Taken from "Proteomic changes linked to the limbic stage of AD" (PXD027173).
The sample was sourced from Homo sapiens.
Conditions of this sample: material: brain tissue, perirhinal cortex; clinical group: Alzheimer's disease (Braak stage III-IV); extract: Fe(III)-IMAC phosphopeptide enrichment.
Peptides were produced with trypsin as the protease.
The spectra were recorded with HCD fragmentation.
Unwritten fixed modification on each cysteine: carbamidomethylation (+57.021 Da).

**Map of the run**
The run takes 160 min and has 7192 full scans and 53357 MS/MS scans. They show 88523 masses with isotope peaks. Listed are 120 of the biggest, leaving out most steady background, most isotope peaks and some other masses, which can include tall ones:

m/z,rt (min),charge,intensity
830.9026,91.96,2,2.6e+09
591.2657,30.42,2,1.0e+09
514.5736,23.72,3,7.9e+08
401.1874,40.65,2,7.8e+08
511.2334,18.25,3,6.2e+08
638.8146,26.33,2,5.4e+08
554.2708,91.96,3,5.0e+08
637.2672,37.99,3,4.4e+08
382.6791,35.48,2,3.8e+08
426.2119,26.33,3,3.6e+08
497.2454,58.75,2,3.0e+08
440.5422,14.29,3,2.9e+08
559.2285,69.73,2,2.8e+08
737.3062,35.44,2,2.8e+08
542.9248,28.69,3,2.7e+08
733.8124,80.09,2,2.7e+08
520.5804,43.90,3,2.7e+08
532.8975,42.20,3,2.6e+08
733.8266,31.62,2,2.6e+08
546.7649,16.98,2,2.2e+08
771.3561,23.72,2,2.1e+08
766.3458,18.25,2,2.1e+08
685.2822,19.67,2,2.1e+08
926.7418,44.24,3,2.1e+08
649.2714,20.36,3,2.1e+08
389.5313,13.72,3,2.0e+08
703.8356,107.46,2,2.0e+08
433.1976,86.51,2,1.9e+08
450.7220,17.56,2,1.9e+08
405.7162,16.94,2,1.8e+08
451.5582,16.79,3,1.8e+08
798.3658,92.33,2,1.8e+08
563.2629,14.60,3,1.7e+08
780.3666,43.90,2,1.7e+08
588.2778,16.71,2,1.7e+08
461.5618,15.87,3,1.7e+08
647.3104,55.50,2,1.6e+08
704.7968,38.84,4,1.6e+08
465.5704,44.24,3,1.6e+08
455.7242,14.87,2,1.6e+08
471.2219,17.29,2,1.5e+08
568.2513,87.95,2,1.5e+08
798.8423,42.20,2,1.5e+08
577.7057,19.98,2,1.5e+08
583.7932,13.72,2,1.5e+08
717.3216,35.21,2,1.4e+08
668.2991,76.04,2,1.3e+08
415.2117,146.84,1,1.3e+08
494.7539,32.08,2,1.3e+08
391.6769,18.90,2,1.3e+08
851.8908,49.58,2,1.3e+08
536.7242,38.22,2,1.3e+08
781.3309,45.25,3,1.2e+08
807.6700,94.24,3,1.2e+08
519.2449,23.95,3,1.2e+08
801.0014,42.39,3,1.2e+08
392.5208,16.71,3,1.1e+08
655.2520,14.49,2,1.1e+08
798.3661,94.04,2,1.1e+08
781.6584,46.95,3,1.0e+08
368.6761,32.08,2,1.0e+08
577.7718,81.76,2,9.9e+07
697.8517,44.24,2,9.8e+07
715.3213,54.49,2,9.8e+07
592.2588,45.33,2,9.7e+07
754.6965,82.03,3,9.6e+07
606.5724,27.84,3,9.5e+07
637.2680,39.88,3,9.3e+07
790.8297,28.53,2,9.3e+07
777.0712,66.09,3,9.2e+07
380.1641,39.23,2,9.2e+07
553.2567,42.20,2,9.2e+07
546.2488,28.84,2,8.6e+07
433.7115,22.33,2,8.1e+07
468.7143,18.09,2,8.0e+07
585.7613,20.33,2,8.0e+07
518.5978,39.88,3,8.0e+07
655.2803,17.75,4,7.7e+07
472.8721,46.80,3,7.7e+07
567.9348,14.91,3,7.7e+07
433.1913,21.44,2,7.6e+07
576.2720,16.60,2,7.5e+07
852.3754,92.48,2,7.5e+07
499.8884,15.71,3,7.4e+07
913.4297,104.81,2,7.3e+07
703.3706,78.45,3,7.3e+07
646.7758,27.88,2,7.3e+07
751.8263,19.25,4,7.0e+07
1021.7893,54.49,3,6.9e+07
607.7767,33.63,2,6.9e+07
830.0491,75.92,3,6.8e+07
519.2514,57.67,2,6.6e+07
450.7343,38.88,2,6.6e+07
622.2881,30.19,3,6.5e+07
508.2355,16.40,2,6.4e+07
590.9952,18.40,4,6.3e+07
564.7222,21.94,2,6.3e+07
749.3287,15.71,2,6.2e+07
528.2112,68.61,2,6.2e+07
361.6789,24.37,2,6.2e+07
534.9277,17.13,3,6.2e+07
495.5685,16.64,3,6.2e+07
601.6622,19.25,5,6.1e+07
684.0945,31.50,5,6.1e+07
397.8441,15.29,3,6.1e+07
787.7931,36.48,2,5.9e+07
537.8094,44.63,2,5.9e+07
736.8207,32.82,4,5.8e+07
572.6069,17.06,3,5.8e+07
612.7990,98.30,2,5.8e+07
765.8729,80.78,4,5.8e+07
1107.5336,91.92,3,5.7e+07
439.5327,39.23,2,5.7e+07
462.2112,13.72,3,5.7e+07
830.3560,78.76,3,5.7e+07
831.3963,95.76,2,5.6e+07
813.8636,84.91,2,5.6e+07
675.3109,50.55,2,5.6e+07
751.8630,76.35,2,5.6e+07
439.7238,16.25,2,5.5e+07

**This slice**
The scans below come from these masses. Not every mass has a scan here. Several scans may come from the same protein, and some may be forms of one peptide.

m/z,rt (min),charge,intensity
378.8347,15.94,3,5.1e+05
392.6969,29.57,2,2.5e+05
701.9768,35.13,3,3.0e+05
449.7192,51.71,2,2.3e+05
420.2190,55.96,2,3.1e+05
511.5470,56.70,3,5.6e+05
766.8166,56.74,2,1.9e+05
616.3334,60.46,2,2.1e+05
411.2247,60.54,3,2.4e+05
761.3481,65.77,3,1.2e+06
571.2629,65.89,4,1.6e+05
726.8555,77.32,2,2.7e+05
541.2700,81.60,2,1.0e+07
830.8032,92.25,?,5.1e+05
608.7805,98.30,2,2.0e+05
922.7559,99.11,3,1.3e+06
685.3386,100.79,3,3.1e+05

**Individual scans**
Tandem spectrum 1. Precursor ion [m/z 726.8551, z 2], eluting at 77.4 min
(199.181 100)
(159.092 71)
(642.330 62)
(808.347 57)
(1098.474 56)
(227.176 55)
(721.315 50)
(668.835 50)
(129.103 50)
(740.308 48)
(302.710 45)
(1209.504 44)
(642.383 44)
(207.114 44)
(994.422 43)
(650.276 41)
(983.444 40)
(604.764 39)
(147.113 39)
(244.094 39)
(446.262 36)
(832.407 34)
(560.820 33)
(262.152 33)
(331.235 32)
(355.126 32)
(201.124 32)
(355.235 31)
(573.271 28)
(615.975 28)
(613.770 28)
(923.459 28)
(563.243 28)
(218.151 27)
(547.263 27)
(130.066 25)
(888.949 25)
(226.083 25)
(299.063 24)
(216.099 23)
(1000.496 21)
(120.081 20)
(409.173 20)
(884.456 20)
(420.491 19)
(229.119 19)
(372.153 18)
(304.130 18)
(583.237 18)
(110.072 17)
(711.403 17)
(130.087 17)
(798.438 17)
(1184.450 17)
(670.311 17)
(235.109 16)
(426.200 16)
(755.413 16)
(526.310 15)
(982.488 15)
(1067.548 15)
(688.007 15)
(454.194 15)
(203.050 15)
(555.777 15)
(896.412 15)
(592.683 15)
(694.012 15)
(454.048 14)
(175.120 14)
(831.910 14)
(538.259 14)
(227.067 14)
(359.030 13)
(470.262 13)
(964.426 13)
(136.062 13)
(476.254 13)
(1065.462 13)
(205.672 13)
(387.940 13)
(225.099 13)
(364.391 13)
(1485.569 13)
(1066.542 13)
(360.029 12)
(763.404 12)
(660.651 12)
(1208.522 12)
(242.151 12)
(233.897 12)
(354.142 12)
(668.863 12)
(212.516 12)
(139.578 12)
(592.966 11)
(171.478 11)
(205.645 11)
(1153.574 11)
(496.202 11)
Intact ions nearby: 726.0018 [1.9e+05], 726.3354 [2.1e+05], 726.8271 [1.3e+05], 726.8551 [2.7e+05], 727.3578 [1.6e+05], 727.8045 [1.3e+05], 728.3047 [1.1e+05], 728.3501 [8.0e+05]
Shortlist:
1. LLQDSSS(ph)PVDLAK	95%
Source protein: Nuclear receptor coactivator 2 (NCOA2, Q15596)
Labelled peaks: 129.103 = y1-18, 130.087 = y1-17, 147.113 = y1, 199.181 = a2, 201.124 = y2-17, 218.151 = y2, 227.176 = b2, 331.235 = y3, 355.235 = b3, 446.262 = y4, 470.262 = b4, 604.764 = y11-18^2+, 613.770 = y11^2+, 642.383 = y6, 670.311 = y12^2+, 711.403 = y7-98, 798.438 = y8-98, 896.412 = y8, 983.444 = y9, 1000.496 = y10-98, 1098.474 = y10, 1208.522 = y11-18, 1209.504 = y11-17

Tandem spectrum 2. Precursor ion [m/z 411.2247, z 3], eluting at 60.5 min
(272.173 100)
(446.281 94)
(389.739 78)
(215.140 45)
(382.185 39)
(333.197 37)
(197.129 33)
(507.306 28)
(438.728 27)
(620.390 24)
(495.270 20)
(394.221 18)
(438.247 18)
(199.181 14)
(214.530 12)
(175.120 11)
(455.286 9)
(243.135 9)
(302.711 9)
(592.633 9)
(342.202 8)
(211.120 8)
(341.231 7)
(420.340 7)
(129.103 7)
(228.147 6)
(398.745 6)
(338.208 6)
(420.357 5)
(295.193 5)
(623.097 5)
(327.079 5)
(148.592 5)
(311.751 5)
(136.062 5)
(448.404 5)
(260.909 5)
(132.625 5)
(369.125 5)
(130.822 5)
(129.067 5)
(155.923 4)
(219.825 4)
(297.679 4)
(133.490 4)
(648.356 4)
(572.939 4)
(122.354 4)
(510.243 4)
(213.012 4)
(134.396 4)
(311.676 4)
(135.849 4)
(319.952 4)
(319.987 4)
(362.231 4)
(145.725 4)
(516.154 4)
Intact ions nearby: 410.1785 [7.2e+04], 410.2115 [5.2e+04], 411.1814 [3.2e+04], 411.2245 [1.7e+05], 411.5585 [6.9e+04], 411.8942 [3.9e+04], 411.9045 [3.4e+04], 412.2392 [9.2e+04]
Shortlist:
1. ELLLARPS(ph)PR	99%
Source protein: Transmembrane protein 179 (TMEM179, Q6ZVK1)
Labelled peaks: 175.120 = y1, 215.140 = a2, 228.147 = AR internal, 243.135 = b2, 272.173 = y2, 297.679 = y5-98^2+, 333.197 = y6-98^2+, 338.208 = b3-18, 341.231 = LAR internal, 382.185 = y6^2+, 389.739 = y7-98^2+, 438.247 = y4-98, 438.728 = y7^2+, 446.281 = y8-98^2+, 495.270 = y8^2+

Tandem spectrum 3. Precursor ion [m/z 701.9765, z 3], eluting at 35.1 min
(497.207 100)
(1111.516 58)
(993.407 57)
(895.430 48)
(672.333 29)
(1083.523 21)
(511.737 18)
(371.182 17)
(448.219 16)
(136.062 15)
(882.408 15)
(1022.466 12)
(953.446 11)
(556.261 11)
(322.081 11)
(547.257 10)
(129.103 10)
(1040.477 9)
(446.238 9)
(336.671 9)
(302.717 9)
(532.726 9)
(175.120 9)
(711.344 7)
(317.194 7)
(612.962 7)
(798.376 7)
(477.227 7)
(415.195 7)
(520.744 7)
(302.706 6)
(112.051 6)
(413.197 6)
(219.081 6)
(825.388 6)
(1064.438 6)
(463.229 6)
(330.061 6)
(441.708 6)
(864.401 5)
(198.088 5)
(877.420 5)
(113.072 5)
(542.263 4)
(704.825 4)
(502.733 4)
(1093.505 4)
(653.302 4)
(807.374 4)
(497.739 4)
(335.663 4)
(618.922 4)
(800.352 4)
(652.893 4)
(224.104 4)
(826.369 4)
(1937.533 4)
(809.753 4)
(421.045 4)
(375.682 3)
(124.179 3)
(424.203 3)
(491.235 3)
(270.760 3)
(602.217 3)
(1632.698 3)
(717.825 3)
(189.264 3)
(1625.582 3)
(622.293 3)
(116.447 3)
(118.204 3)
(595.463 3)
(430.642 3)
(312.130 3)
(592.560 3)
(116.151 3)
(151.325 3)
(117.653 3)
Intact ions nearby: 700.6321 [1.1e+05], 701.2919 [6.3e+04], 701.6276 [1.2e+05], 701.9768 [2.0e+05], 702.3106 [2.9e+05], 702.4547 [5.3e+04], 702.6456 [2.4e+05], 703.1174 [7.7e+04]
Shortlist:
1. EERPGAAGGGASAPGS(ph)PEEAAR	99%
Source protein: Protocadherin-8 (PCDH8, O95206)
Labelled peaks: 175.120 = y1, 317.194 = y3, 322.081 = PGS(ph) internal, 336.671 = y6^2+, 371.182 = y7-98^2+, 375.682 = b8-18^2+, 413.197 = b9^2+, 415.195 = b3, 441.708 = b10^2+, 446.238 = y4, 448.219 = y9-98^2+, 477.227 = b11^2+, 497.207 = y9^2+, 511.737 = b12-18^2+, 520.744 = b12^2+, 532.726 = y10^2+, 547.257 = b13-18^2+, 556.261 = b13^2+, 622.293 = b6-18, 672.333 = y6, 711.344 = b7, 798.376 = y8-98, 807.374 = b9-18, 825.388 = b9, 864.401 = b10-18, 882.408 = b10, 895.430 = y9-98, 953.446 = b11, 993.407 = y9, 1022.466 = b12-18, 1040.477 = b12, 1064.438 = y10, 1083.523 = a13, 1093.505 = b13-18, 1111.516 = b13

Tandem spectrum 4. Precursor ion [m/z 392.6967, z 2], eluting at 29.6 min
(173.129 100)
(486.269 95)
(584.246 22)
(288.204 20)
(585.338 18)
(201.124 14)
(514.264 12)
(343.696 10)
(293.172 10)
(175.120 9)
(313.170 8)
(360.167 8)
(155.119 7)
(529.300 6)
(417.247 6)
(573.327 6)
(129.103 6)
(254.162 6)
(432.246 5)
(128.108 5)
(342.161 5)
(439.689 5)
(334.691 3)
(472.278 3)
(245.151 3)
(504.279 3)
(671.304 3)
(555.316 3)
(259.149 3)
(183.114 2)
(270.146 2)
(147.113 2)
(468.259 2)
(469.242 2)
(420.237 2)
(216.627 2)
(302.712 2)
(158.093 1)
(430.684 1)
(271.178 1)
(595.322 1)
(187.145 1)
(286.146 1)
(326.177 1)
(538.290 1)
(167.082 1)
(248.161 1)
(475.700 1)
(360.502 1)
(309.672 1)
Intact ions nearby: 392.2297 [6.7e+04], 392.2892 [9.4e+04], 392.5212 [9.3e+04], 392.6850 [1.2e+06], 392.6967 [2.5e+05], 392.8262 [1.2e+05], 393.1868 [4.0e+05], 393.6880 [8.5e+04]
Shortlist: none found

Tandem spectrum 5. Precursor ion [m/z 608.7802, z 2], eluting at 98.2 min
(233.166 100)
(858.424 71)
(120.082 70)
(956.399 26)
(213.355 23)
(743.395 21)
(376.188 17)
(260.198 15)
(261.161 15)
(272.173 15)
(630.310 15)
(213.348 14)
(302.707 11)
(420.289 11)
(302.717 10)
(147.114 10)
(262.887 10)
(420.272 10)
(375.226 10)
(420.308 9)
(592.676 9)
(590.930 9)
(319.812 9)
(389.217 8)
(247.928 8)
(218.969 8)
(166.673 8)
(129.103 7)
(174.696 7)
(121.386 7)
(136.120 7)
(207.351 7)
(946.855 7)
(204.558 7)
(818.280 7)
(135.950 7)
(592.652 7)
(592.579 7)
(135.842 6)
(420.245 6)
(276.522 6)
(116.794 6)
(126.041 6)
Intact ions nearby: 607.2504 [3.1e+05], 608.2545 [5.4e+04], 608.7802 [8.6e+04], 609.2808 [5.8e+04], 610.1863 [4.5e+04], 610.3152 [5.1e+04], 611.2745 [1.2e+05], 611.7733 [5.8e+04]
Shortlist:
1. FIDLS(ph)ADDIK	99%
Source protein: Synapse differentiation-inducing gene protein 1 (SYNDIG1, Q9H7V2)
Labelled peaks: 120.082 = imm. F, 129.103 = y1-18, 147.114 = y1, 233.166 = a2, 260.198 = y2, 261.161 = b2, 375.226 = y3, 376.188 = b3, 630.310 = y6-98, 743.395 = y7-98, 858.424 = y8-98, 956.399 = y8

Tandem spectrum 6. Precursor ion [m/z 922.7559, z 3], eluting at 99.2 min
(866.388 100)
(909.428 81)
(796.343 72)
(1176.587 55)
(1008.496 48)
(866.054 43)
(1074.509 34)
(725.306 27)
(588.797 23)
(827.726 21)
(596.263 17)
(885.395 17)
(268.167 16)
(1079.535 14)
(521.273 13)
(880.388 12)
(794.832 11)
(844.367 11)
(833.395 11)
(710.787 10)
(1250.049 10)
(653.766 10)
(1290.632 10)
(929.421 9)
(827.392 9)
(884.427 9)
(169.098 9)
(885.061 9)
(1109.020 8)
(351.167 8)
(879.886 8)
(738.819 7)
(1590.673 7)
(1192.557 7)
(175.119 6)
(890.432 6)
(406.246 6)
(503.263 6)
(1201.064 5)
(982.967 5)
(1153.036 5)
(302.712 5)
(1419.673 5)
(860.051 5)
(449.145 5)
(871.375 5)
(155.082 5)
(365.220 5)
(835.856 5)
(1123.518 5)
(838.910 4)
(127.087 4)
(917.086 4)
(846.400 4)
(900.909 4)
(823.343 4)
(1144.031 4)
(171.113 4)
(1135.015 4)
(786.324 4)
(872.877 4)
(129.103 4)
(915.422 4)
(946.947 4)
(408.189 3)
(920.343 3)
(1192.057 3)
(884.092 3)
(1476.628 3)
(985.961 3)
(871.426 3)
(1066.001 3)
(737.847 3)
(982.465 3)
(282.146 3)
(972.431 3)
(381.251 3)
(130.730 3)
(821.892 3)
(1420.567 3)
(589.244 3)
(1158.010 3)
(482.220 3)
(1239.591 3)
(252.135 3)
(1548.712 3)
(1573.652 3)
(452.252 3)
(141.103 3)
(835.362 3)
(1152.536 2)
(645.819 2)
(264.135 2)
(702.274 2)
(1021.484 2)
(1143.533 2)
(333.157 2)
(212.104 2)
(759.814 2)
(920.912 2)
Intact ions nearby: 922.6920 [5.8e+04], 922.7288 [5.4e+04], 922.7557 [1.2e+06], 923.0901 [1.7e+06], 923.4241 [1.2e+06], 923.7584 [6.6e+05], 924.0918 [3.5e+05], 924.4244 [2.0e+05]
Shortlist:
1. IGPPSS(ph)PSATDKEENPAVLAENCFR	99%
Source protein: Protein EFR3 homolog A (EFR3A, Q14156)
Labelled peaks: 127.087 = GP-28 internal, 141.103 = PA-28 internal, 155.082 = GP internal, 169.098 = PA internal, 171.113 = b2, 175.119 = y1, 212.104 = NP internal, 252.135 = GPP internal, 264.135 = PPS-18 internal, 268.167 = b3, 282.146 = PPS internal, 365.220 = b4, 381.251 = PAVL internal, 449.145 = PPSS(ph) internal, 452.252 = b5, 482.220 = y3, 521.273 = b6-98, 588.797 = y10^2+, 596.263 = y4, 645.819 = y11^2+, 725.306 = y5, 738.819 = b14^2+, 796.343 = y6, 835.362 = b16-18^2+, 835.856 = b16-17^2+, 838.910 = y14^2+, 844.367 = b16^2+, 866.054 = y23^3+, 866.388 = y23^3+ iso1, 871.375 = b17-17^2+, 879.886 = b17^2+, 880.388 = b17^2+ iso1, 885.061 = y24^3+, 885.395 = y24^3+ iso1, 909.428 = y7, 917.086 = prec-17^3+, 920.912 = b18-17^2+, 929.421 = b18^2+, 946.947 = y16^2+, 982.465 = y17^2+, 982.967 = y17^2+ iso1, 985.961 = b19^2+, 1008.496 = y8, 1021.484 = b20^2+, 1066.001 = y19-17^2+, 1074.509 = y19^2+, 1079.535 = y9, 1109.020 = y20-98^2+, 1152.536 = y21-98^2+, 1153.036 = y21-98^2+ iso1, 1158.010 = y20^2+, 1176.587 = y10, 1201.064 = y22-98^2+, 1250.049 = y22^2+, 1290.632 = y11, 1419.673 = y12, 1476.628 = b14, 1548.712 = y13, 1573.652 = b15-17, 1590.673 = b15

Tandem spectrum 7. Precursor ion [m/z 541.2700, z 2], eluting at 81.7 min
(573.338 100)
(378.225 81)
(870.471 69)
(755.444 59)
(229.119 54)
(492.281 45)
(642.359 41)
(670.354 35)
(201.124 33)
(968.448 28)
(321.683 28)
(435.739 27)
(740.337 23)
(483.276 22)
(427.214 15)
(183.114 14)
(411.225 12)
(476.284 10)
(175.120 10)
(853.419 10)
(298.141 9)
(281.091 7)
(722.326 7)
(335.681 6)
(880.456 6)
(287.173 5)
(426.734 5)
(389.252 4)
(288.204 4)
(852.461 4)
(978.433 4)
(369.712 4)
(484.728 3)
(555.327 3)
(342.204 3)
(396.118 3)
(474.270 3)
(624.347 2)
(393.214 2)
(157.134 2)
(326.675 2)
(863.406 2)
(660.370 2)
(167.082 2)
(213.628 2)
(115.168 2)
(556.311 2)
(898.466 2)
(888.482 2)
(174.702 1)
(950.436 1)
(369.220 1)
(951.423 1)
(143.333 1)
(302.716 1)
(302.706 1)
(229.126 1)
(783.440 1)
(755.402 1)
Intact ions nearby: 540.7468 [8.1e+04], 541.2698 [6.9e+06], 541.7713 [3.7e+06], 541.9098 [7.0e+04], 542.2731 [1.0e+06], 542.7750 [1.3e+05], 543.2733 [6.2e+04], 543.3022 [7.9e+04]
Shortlist:
1. IDIS(ph)PSTLR	99%
Source protein: Bcl-2-associated transcription factor 1 (BCLAF1, Q9NYF8)
Labelled peaks: 175.120 = y1, 201.124 = a2, 229.119 = b2, 281.091 = IS(ph) internal, 287.173 = y5^2+, 288.204 = y2, 321.683 = y6-98^2+, 342.204 = b3, 378.225 = y7-98^2+, 389.252 = y3, 396.118 = DIS(ph) internal, 411.225 = b4-98, 427.214 = y7^2+, 435.739 = y8-98^2+, 476.284 = y4, 484.728 = y8^2+, 492.281 = prec-98^2+, 555.327 = y5-18, 556.311 = y5-17, 573.338 = y5, 642.359 = y6-98, 722.326 = y6-18, 740.337 = y6, 755.444 = y7-98, 853.419 = y7, 870.471 = y8-98, 950.436 = y8-18, 951.423 = y8-17, 968.448 = y8

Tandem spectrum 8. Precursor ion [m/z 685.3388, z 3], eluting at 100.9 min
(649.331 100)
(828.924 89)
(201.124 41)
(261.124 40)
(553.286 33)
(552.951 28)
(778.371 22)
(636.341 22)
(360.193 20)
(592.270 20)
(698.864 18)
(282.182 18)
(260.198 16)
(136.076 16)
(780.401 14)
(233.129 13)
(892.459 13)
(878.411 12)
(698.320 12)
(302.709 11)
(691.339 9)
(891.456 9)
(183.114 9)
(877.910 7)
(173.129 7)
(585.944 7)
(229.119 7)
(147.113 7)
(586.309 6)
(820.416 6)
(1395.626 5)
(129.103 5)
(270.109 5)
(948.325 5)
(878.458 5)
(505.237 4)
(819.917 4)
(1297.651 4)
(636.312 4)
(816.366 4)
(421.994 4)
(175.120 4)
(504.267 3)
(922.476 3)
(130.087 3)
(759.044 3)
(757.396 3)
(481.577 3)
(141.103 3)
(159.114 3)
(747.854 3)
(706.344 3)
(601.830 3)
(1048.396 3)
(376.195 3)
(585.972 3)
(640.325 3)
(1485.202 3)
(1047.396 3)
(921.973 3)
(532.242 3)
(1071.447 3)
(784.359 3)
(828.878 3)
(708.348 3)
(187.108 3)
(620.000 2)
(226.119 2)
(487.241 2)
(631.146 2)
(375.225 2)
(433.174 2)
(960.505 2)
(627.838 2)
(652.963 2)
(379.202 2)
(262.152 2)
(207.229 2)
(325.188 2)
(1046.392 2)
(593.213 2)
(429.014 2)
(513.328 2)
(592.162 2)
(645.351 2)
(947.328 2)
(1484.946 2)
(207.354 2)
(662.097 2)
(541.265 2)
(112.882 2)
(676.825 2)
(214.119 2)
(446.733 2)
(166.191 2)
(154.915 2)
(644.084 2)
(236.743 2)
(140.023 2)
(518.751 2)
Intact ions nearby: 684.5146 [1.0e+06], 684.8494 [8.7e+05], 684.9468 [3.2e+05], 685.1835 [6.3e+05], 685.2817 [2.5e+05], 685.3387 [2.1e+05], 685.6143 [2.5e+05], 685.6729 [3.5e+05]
Shortlist:
1. LSVPYVPQVTDEDRLS(ph)R	90%
2. LSVPYVPQVT(ph)DEDRLSR	10%
The doubt is over which residue is modified.
Source protein: Protein EFR3 homolog A (EFR3A, Q14156)
Labelled peaks under the best match: 136.076 = imm. Y, 159.114 = SV-28 internal, 173.129 = a2, 175.120 = y1, 183.114 = b2-18, 187.108 = SV internal, 201.124 = b2, 226.119 = PQ internal, 233.129 = PY-28 internal, 261.124 = PY internal, 282.182 = b3-18, 325.188 = VPQ internal, 360.193 = VPY internal, 379.202 = y6-98^2+, 487.241 = y8-98^2+, 513.328 = y4-98, 541.265 = PQVTD internal, 649.331 = y11-98^2+, 698.320 = y11^2+, 698.864 = y12-98^2+, 747.854 = y12^2+, 757.396 = y6-98, 780.401 = y13-98^2+, 828.924 = y14-98^2+, 877.910 = y14^2+, 878.411 = y14^2+ iso1, 878.458 = y15-98^2+, 891.456 = b16-98^2+, 921.973 = y16-98^2+, 922.476 = y16-98^2+ iso1, 1071.447 = y8, 1297.651 = y11-98, 1395.626 = y11

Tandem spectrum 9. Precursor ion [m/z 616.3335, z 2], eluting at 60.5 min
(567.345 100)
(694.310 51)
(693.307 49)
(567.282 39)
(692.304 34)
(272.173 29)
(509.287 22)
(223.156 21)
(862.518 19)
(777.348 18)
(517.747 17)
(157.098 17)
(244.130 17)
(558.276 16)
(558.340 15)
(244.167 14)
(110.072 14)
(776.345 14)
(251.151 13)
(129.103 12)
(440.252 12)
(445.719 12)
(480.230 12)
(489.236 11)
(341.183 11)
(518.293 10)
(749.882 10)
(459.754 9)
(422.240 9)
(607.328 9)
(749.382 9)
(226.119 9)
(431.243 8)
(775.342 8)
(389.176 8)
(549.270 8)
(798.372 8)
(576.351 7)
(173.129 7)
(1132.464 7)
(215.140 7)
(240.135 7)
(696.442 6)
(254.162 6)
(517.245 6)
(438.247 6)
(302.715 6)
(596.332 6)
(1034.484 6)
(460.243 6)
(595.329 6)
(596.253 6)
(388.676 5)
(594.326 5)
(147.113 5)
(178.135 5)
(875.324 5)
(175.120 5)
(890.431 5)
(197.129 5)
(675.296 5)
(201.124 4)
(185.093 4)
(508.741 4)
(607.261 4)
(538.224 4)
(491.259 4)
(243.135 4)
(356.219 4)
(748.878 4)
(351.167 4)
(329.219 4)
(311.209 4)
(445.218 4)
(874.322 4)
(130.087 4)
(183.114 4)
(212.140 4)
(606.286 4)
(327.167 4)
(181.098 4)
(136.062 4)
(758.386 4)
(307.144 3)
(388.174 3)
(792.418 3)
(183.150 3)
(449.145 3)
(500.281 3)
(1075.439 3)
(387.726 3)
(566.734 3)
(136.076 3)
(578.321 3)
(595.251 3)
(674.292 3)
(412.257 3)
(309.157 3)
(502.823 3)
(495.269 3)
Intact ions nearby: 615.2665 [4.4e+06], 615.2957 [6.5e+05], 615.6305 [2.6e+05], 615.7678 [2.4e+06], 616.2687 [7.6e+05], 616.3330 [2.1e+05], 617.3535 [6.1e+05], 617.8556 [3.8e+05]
Same neutral mass as scan 2, in a different charge state and at about the same time. Shared peaks include scan 2's b2, y1, y2 and y8^2+.
Shortlist:
1. ELLLARPS(ph)PR	95%
Source protein: Transmembrane protein 179 (TMEM179, Q6ZVK1)
Labelled peaks: 175.120 = y1, 215.140 = a2, 243.135 = b2, 254.162 = y2-18, 272.173 = y2, 356.219 = b3, 438.247 = y4-98, 495.269 = y8^2+, 502.823 = y9-98^2+, 567.345 = prec-98^2+, 607.328 = prec-18^2+, 675.296 = y5-17, 696.442 = b6, 862.518 = b8-98

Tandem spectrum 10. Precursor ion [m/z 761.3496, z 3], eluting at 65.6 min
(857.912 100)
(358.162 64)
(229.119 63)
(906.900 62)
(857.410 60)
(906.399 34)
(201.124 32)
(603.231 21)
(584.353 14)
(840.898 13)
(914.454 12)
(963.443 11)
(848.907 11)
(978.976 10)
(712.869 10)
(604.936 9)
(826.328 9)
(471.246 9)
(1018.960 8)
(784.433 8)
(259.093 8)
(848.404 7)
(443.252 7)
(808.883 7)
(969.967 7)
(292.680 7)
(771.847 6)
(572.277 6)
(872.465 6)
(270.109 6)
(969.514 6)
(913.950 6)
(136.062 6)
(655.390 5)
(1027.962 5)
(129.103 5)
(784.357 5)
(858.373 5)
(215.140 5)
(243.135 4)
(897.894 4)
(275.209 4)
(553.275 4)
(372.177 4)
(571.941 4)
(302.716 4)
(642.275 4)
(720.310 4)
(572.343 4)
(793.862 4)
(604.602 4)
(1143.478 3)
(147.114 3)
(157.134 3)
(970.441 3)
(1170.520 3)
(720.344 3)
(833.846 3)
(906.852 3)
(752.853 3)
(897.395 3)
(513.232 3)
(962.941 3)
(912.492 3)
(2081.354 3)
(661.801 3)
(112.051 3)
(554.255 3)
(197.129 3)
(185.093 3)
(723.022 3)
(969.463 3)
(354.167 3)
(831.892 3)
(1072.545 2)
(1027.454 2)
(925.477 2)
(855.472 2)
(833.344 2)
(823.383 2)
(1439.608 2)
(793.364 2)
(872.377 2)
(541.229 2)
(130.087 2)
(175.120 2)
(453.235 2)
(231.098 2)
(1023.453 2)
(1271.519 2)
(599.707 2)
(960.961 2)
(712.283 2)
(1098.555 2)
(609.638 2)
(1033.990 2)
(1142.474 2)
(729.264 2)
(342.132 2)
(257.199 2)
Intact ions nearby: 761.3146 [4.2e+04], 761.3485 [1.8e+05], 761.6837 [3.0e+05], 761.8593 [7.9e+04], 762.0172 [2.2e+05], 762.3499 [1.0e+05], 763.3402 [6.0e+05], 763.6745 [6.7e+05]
Shortlist:
1. VEELPGDSGVEFTHDES(ph)VKK	70%
2. VEELPGDSGVEFT(ph)HDESVKK	25%
The doubt is over which residue is modified.
Source protein: F-box only protein 2 (FBXO2, Q9UK22)
Labelled peaks under the best match: 129.103 = y1-18, 130.087 = y1-17, 147.114 = y1, 201.124 = a2, 229.119 = b2, 257.199 = y2-18, 270.109 = PGD internal, 275.209 = y2, 354.167 = EEL-18 internal, 358.162 = b3, 372.177 = EEL internal, 443.252 = a4, 453.235 = b4-18, 471.246 = b4, 513.232 = PGDSGV internal, 572.343 = y5-98, 771.847 = y13^2+, 808.883 = y15-98^2+, 857.410 = y16-98^2+, 857.912 = y16-98^2+ iso1, 897.395 = y16-18^2+, 897.894 = y16-17^2+, 906.399 = y16^2+, 906.900 = y16^2+ iso1, 913.950 = y17-98^2+, 914.454 = y17-98^2+ iso1, 925.477 = y8-98, 962.941 = y17^2+, 1023.453 = y8, 1027.454 = y18^2+, 1027.962 = y18^2+ iso1, 1072.545 = y9-98, 1170.520 = y9

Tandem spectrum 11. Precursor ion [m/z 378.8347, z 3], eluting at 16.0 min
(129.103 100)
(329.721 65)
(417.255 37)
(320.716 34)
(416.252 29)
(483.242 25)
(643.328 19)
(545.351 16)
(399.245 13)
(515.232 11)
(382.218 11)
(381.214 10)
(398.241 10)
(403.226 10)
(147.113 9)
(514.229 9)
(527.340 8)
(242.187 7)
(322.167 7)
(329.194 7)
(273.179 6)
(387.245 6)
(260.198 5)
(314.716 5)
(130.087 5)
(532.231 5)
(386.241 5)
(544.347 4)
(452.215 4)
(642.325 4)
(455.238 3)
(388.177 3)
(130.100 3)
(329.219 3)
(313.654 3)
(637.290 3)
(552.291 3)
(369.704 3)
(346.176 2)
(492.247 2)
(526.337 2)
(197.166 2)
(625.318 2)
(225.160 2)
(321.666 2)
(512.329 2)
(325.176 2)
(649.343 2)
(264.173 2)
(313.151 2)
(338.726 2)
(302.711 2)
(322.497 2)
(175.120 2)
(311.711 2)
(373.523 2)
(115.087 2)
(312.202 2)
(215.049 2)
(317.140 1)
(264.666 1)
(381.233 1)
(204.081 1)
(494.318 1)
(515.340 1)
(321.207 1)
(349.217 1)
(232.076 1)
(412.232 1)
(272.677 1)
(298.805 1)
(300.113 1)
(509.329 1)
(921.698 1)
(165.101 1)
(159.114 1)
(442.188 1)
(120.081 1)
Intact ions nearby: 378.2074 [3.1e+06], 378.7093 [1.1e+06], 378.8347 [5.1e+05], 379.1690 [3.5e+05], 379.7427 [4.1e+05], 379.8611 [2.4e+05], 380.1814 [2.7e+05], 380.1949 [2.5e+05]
Shortlist:
1. ACRPPGS(ph)PGR	90%
Source protein: Protein phosphatase 1 regulatory subunit 3D (PPP1R3D, O95685)
Labelled peaks: 165.101 = y3^2+, 175.120 = y1, 204.081 = a2, 232.076 = b2, 325.176 = y7-98^2+, 329.194 = y3, 346.176 = prec-98^3+, 388.177 = b3, 403.226 = y8-98^2+, 452.215 = y8^2+, 455.238 = y5-98, 483.242 = y9-98^2+, 532.231 = y9^2+, 552.291 = y6-98, 649.343 = y7-98

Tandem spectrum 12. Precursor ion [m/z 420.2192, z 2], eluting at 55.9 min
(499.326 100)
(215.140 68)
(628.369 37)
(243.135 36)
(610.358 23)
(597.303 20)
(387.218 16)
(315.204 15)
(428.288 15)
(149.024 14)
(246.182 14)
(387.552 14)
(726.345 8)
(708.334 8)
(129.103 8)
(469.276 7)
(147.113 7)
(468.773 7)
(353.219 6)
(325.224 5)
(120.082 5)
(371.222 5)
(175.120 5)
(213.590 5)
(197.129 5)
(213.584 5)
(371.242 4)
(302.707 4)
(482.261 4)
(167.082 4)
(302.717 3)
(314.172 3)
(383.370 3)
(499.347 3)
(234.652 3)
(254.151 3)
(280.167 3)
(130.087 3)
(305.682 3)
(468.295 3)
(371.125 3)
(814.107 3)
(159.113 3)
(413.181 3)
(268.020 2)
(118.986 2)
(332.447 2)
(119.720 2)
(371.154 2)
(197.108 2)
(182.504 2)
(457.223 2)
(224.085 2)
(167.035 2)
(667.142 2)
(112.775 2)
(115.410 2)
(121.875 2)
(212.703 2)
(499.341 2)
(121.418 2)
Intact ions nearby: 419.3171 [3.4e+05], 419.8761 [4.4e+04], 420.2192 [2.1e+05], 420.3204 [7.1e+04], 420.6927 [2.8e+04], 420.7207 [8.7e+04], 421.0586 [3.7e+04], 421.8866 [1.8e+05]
Shortlist:
1. LEALS(ph)VK	99%
Source protein: Ran-specific GTPase-activating protein (RANBP1, P43487) (or a close relative)
Labelled peaks: 129.103 = y1-18, 130.087 = y1-17, 147.113 = y1, 215.140 = a2, 243.135 = b2, 246.182 = y2, 314.172 = b3, 315.204 = y3-98, 413.181 = y3, 428.288 = y4-98, 499.326 = y5-98, 597.303 = y5, 628.369 = y6-98, 708.334 = y6-18, 726.345 = y6

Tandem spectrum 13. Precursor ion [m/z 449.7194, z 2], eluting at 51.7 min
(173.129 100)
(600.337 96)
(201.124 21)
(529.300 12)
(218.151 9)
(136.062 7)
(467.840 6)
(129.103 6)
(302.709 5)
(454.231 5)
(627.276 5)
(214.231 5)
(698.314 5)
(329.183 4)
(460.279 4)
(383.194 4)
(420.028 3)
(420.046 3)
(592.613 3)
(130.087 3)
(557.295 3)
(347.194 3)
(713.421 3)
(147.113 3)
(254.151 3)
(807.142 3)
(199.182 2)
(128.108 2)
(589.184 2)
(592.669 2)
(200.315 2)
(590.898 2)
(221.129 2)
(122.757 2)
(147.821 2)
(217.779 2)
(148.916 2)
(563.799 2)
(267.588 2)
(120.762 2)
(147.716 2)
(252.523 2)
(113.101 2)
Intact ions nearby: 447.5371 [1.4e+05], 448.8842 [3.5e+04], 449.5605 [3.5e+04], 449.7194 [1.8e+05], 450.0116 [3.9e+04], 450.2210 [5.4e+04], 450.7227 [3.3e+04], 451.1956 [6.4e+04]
Shortlist:
1. SLAS(ph)IEAK	99%
Source protein: Protein ITPRID2 (ITPRID2, P28290)
Labelled peaks: 129.103 = y1-18, 130.087 = y1-17, 147.113 = y1, 173.129 = a2, 201.124 = b2, 218.151 = y2, 254.151 = b3-18, 329.183 = y3-18, 347.194 = y3, 460.279 = y4, 529.300 = y5-98, 600.337 = y6-98, 627.276 = y5, 698.314 = y6, 713.421 = y7-98

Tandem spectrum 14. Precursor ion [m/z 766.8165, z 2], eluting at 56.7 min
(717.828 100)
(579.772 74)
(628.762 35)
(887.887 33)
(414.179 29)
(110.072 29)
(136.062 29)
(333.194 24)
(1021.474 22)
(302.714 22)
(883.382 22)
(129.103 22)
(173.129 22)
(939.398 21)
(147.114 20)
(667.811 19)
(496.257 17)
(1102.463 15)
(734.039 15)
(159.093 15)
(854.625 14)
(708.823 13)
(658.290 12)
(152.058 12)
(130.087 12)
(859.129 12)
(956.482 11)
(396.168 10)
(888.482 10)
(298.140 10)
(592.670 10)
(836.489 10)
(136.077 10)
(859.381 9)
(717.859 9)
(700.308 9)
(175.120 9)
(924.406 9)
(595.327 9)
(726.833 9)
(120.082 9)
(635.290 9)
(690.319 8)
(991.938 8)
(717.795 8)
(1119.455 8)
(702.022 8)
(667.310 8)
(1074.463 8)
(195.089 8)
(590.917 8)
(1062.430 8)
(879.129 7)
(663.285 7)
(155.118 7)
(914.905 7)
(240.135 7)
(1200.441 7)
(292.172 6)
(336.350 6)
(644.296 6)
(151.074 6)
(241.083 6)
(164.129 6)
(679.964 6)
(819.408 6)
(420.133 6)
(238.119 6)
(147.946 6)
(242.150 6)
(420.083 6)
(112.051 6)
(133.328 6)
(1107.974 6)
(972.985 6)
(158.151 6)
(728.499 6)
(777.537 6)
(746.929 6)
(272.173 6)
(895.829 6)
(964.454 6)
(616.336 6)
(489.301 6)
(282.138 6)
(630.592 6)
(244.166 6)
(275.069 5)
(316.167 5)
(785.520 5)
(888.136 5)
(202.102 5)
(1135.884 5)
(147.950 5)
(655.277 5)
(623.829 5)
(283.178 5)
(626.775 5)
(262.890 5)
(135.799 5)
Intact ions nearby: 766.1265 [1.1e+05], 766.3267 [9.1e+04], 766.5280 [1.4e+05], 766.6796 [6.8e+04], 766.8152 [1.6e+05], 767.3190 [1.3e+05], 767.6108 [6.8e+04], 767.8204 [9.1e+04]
Shortlist:
1. FEHGGQDS(ph)VYWK	99%
Source protein: F-box only protein 2 (FBXO2, Q9UK22)
Labelled peaks: 110.072 = imm. H, 120.082 = imm. F, 129.103 = y1-18, 130.087 = y1-17, 136.077 = imm. Y, 147.114 = y1, 159.093 = imm. W, 195.089 = HG internal, 316.167 = y2-17, 333.194 = y2, 396.168 = b3-18, 414.179 = b3, 496.257 = y3, 579.772 = y10-98^2+, 595.327 = y4, 628.762 = y10^2+, 644.296 = y11-98^2+, 717.828 = prec-98^2+, 939.398 = b9-98, 964.454 = y8-98, 1021.474 = y9-98, 1062.430 = y8, 1102.463 = b10-98, 1119.455 = y9, 1200.441 = b10

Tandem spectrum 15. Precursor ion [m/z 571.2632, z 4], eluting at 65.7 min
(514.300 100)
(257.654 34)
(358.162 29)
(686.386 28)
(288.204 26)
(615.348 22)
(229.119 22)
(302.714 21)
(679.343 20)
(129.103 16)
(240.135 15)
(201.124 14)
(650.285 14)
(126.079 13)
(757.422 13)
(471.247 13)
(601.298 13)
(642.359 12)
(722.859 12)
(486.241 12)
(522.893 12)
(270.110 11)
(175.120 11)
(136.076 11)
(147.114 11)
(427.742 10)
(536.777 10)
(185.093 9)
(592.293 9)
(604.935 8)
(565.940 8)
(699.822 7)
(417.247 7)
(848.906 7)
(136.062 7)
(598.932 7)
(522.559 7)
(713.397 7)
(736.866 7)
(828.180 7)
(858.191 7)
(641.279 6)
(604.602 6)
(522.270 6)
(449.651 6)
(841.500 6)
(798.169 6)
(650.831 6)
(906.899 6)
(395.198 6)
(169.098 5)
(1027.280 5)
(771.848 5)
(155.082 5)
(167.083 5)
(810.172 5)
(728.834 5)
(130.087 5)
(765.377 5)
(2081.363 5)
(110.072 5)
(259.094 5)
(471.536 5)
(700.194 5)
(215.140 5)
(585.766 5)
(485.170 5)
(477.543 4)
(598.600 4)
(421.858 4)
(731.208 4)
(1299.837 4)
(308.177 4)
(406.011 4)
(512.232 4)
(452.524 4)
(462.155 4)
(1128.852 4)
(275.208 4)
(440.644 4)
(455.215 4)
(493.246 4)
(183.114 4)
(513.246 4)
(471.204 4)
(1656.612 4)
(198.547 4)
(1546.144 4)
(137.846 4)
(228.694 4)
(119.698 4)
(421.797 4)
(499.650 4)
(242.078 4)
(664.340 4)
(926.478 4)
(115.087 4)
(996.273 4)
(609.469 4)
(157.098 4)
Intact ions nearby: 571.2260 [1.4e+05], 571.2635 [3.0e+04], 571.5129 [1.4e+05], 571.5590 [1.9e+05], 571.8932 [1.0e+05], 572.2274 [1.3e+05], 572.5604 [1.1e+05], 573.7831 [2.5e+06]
Shortlist:
1. VEELPGDSGVEFT(ph)HDESVKK	60%
2. VEELPGDSGVEFTHDES(ph)VKK	40%
The doubt is over which residue is modified.
Source protein: F-box only protein 2 (FBXO2, Q9UK22)
Labelled peaks under the best match: 110.072 = imm. H, 129.103 = y1-18, 130.087 = y1-17, 147.114 = y1, 201.124 = a2, 229.119 = b2, 270.110 = PGD internal, 275.208 = y2, 358.162 = b3, 471.247 = b4, 512.232 = y8^2+, 536.777 = y9-98^2+, 585.766 = y9^2+, 601.298 = y10-98^2+, 604.602 = y16^3+, 604.935 = y16^3+ iso1, 641.279 = y10-18^2+, 650.285 = y10^2+, 650.831 = y11-98^2+, 679.343 = y12-98^2+, 699.822 = y11^2+, 722.859 = y13-98^2+, 771.848 = y13^2+

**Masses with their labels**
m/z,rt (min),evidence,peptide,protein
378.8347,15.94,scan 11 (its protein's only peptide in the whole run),ACRPPGS(ph)PGR,PPP1R3D (rests on one peptide)
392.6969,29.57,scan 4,unassigned,-
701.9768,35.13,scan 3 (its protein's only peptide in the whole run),EERPGAAGGGASAPGS(ph)PEEAAR,PCDH8 (rests on one peptide)
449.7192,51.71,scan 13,SLAS(ph)IEAK,ITPRID2
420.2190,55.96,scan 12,LEALS(ph)VK,RANBP1 (or a close relative)
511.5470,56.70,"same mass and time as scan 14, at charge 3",FEHGGQDS(ph)VYWK,FBXO2
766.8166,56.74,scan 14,FEHGGQDS(ph)VYWK,FBXO2
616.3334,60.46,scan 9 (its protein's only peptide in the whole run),ELLLARPS(ph)PR,TMEM179 (rests on one peptide)
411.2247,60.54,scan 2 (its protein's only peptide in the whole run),ELLLARPS(ph)PR,TMEM179 (rests on one peptide)
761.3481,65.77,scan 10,VEELPGDSGVEFTHDES(ph)VKK (site uncertain),FBXO2
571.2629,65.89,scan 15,VEELPGDSGVEFT(ph)HDESVKK (site uncertain),FBXO2
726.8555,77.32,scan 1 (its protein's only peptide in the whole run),LLQDSSS(ph)PVDLAK,NCOA2 (rests on one peptide)
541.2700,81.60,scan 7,IDIS(ph)PSTLR,BCLAF1
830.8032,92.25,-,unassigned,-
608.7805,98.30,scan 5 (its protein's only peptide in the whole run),FIDLS(ph)ADDIK,SYNDIG1 (rests on one peptide)
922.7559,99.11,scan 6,IGPPSS(ph)PSATDKEENPAVLAENCFR,EFR3A
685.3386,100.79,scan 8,LSVPYVPQVTDEDRLS(ph)R (site uncertain),EFR3A

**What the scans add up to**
- Scans 6 and 8: 2 peptides of Protein EFR3 homolog A (EFR3A, Q14156). These scans cover residues 215-239 and 679-695 of its 821 residues.
- Scans 10, 14 and 15: 2 peptides of F-box only protein 2 (FBXO2, Q9UK22). These scans cover residues 148-167 and 269-280 of its 296 residues.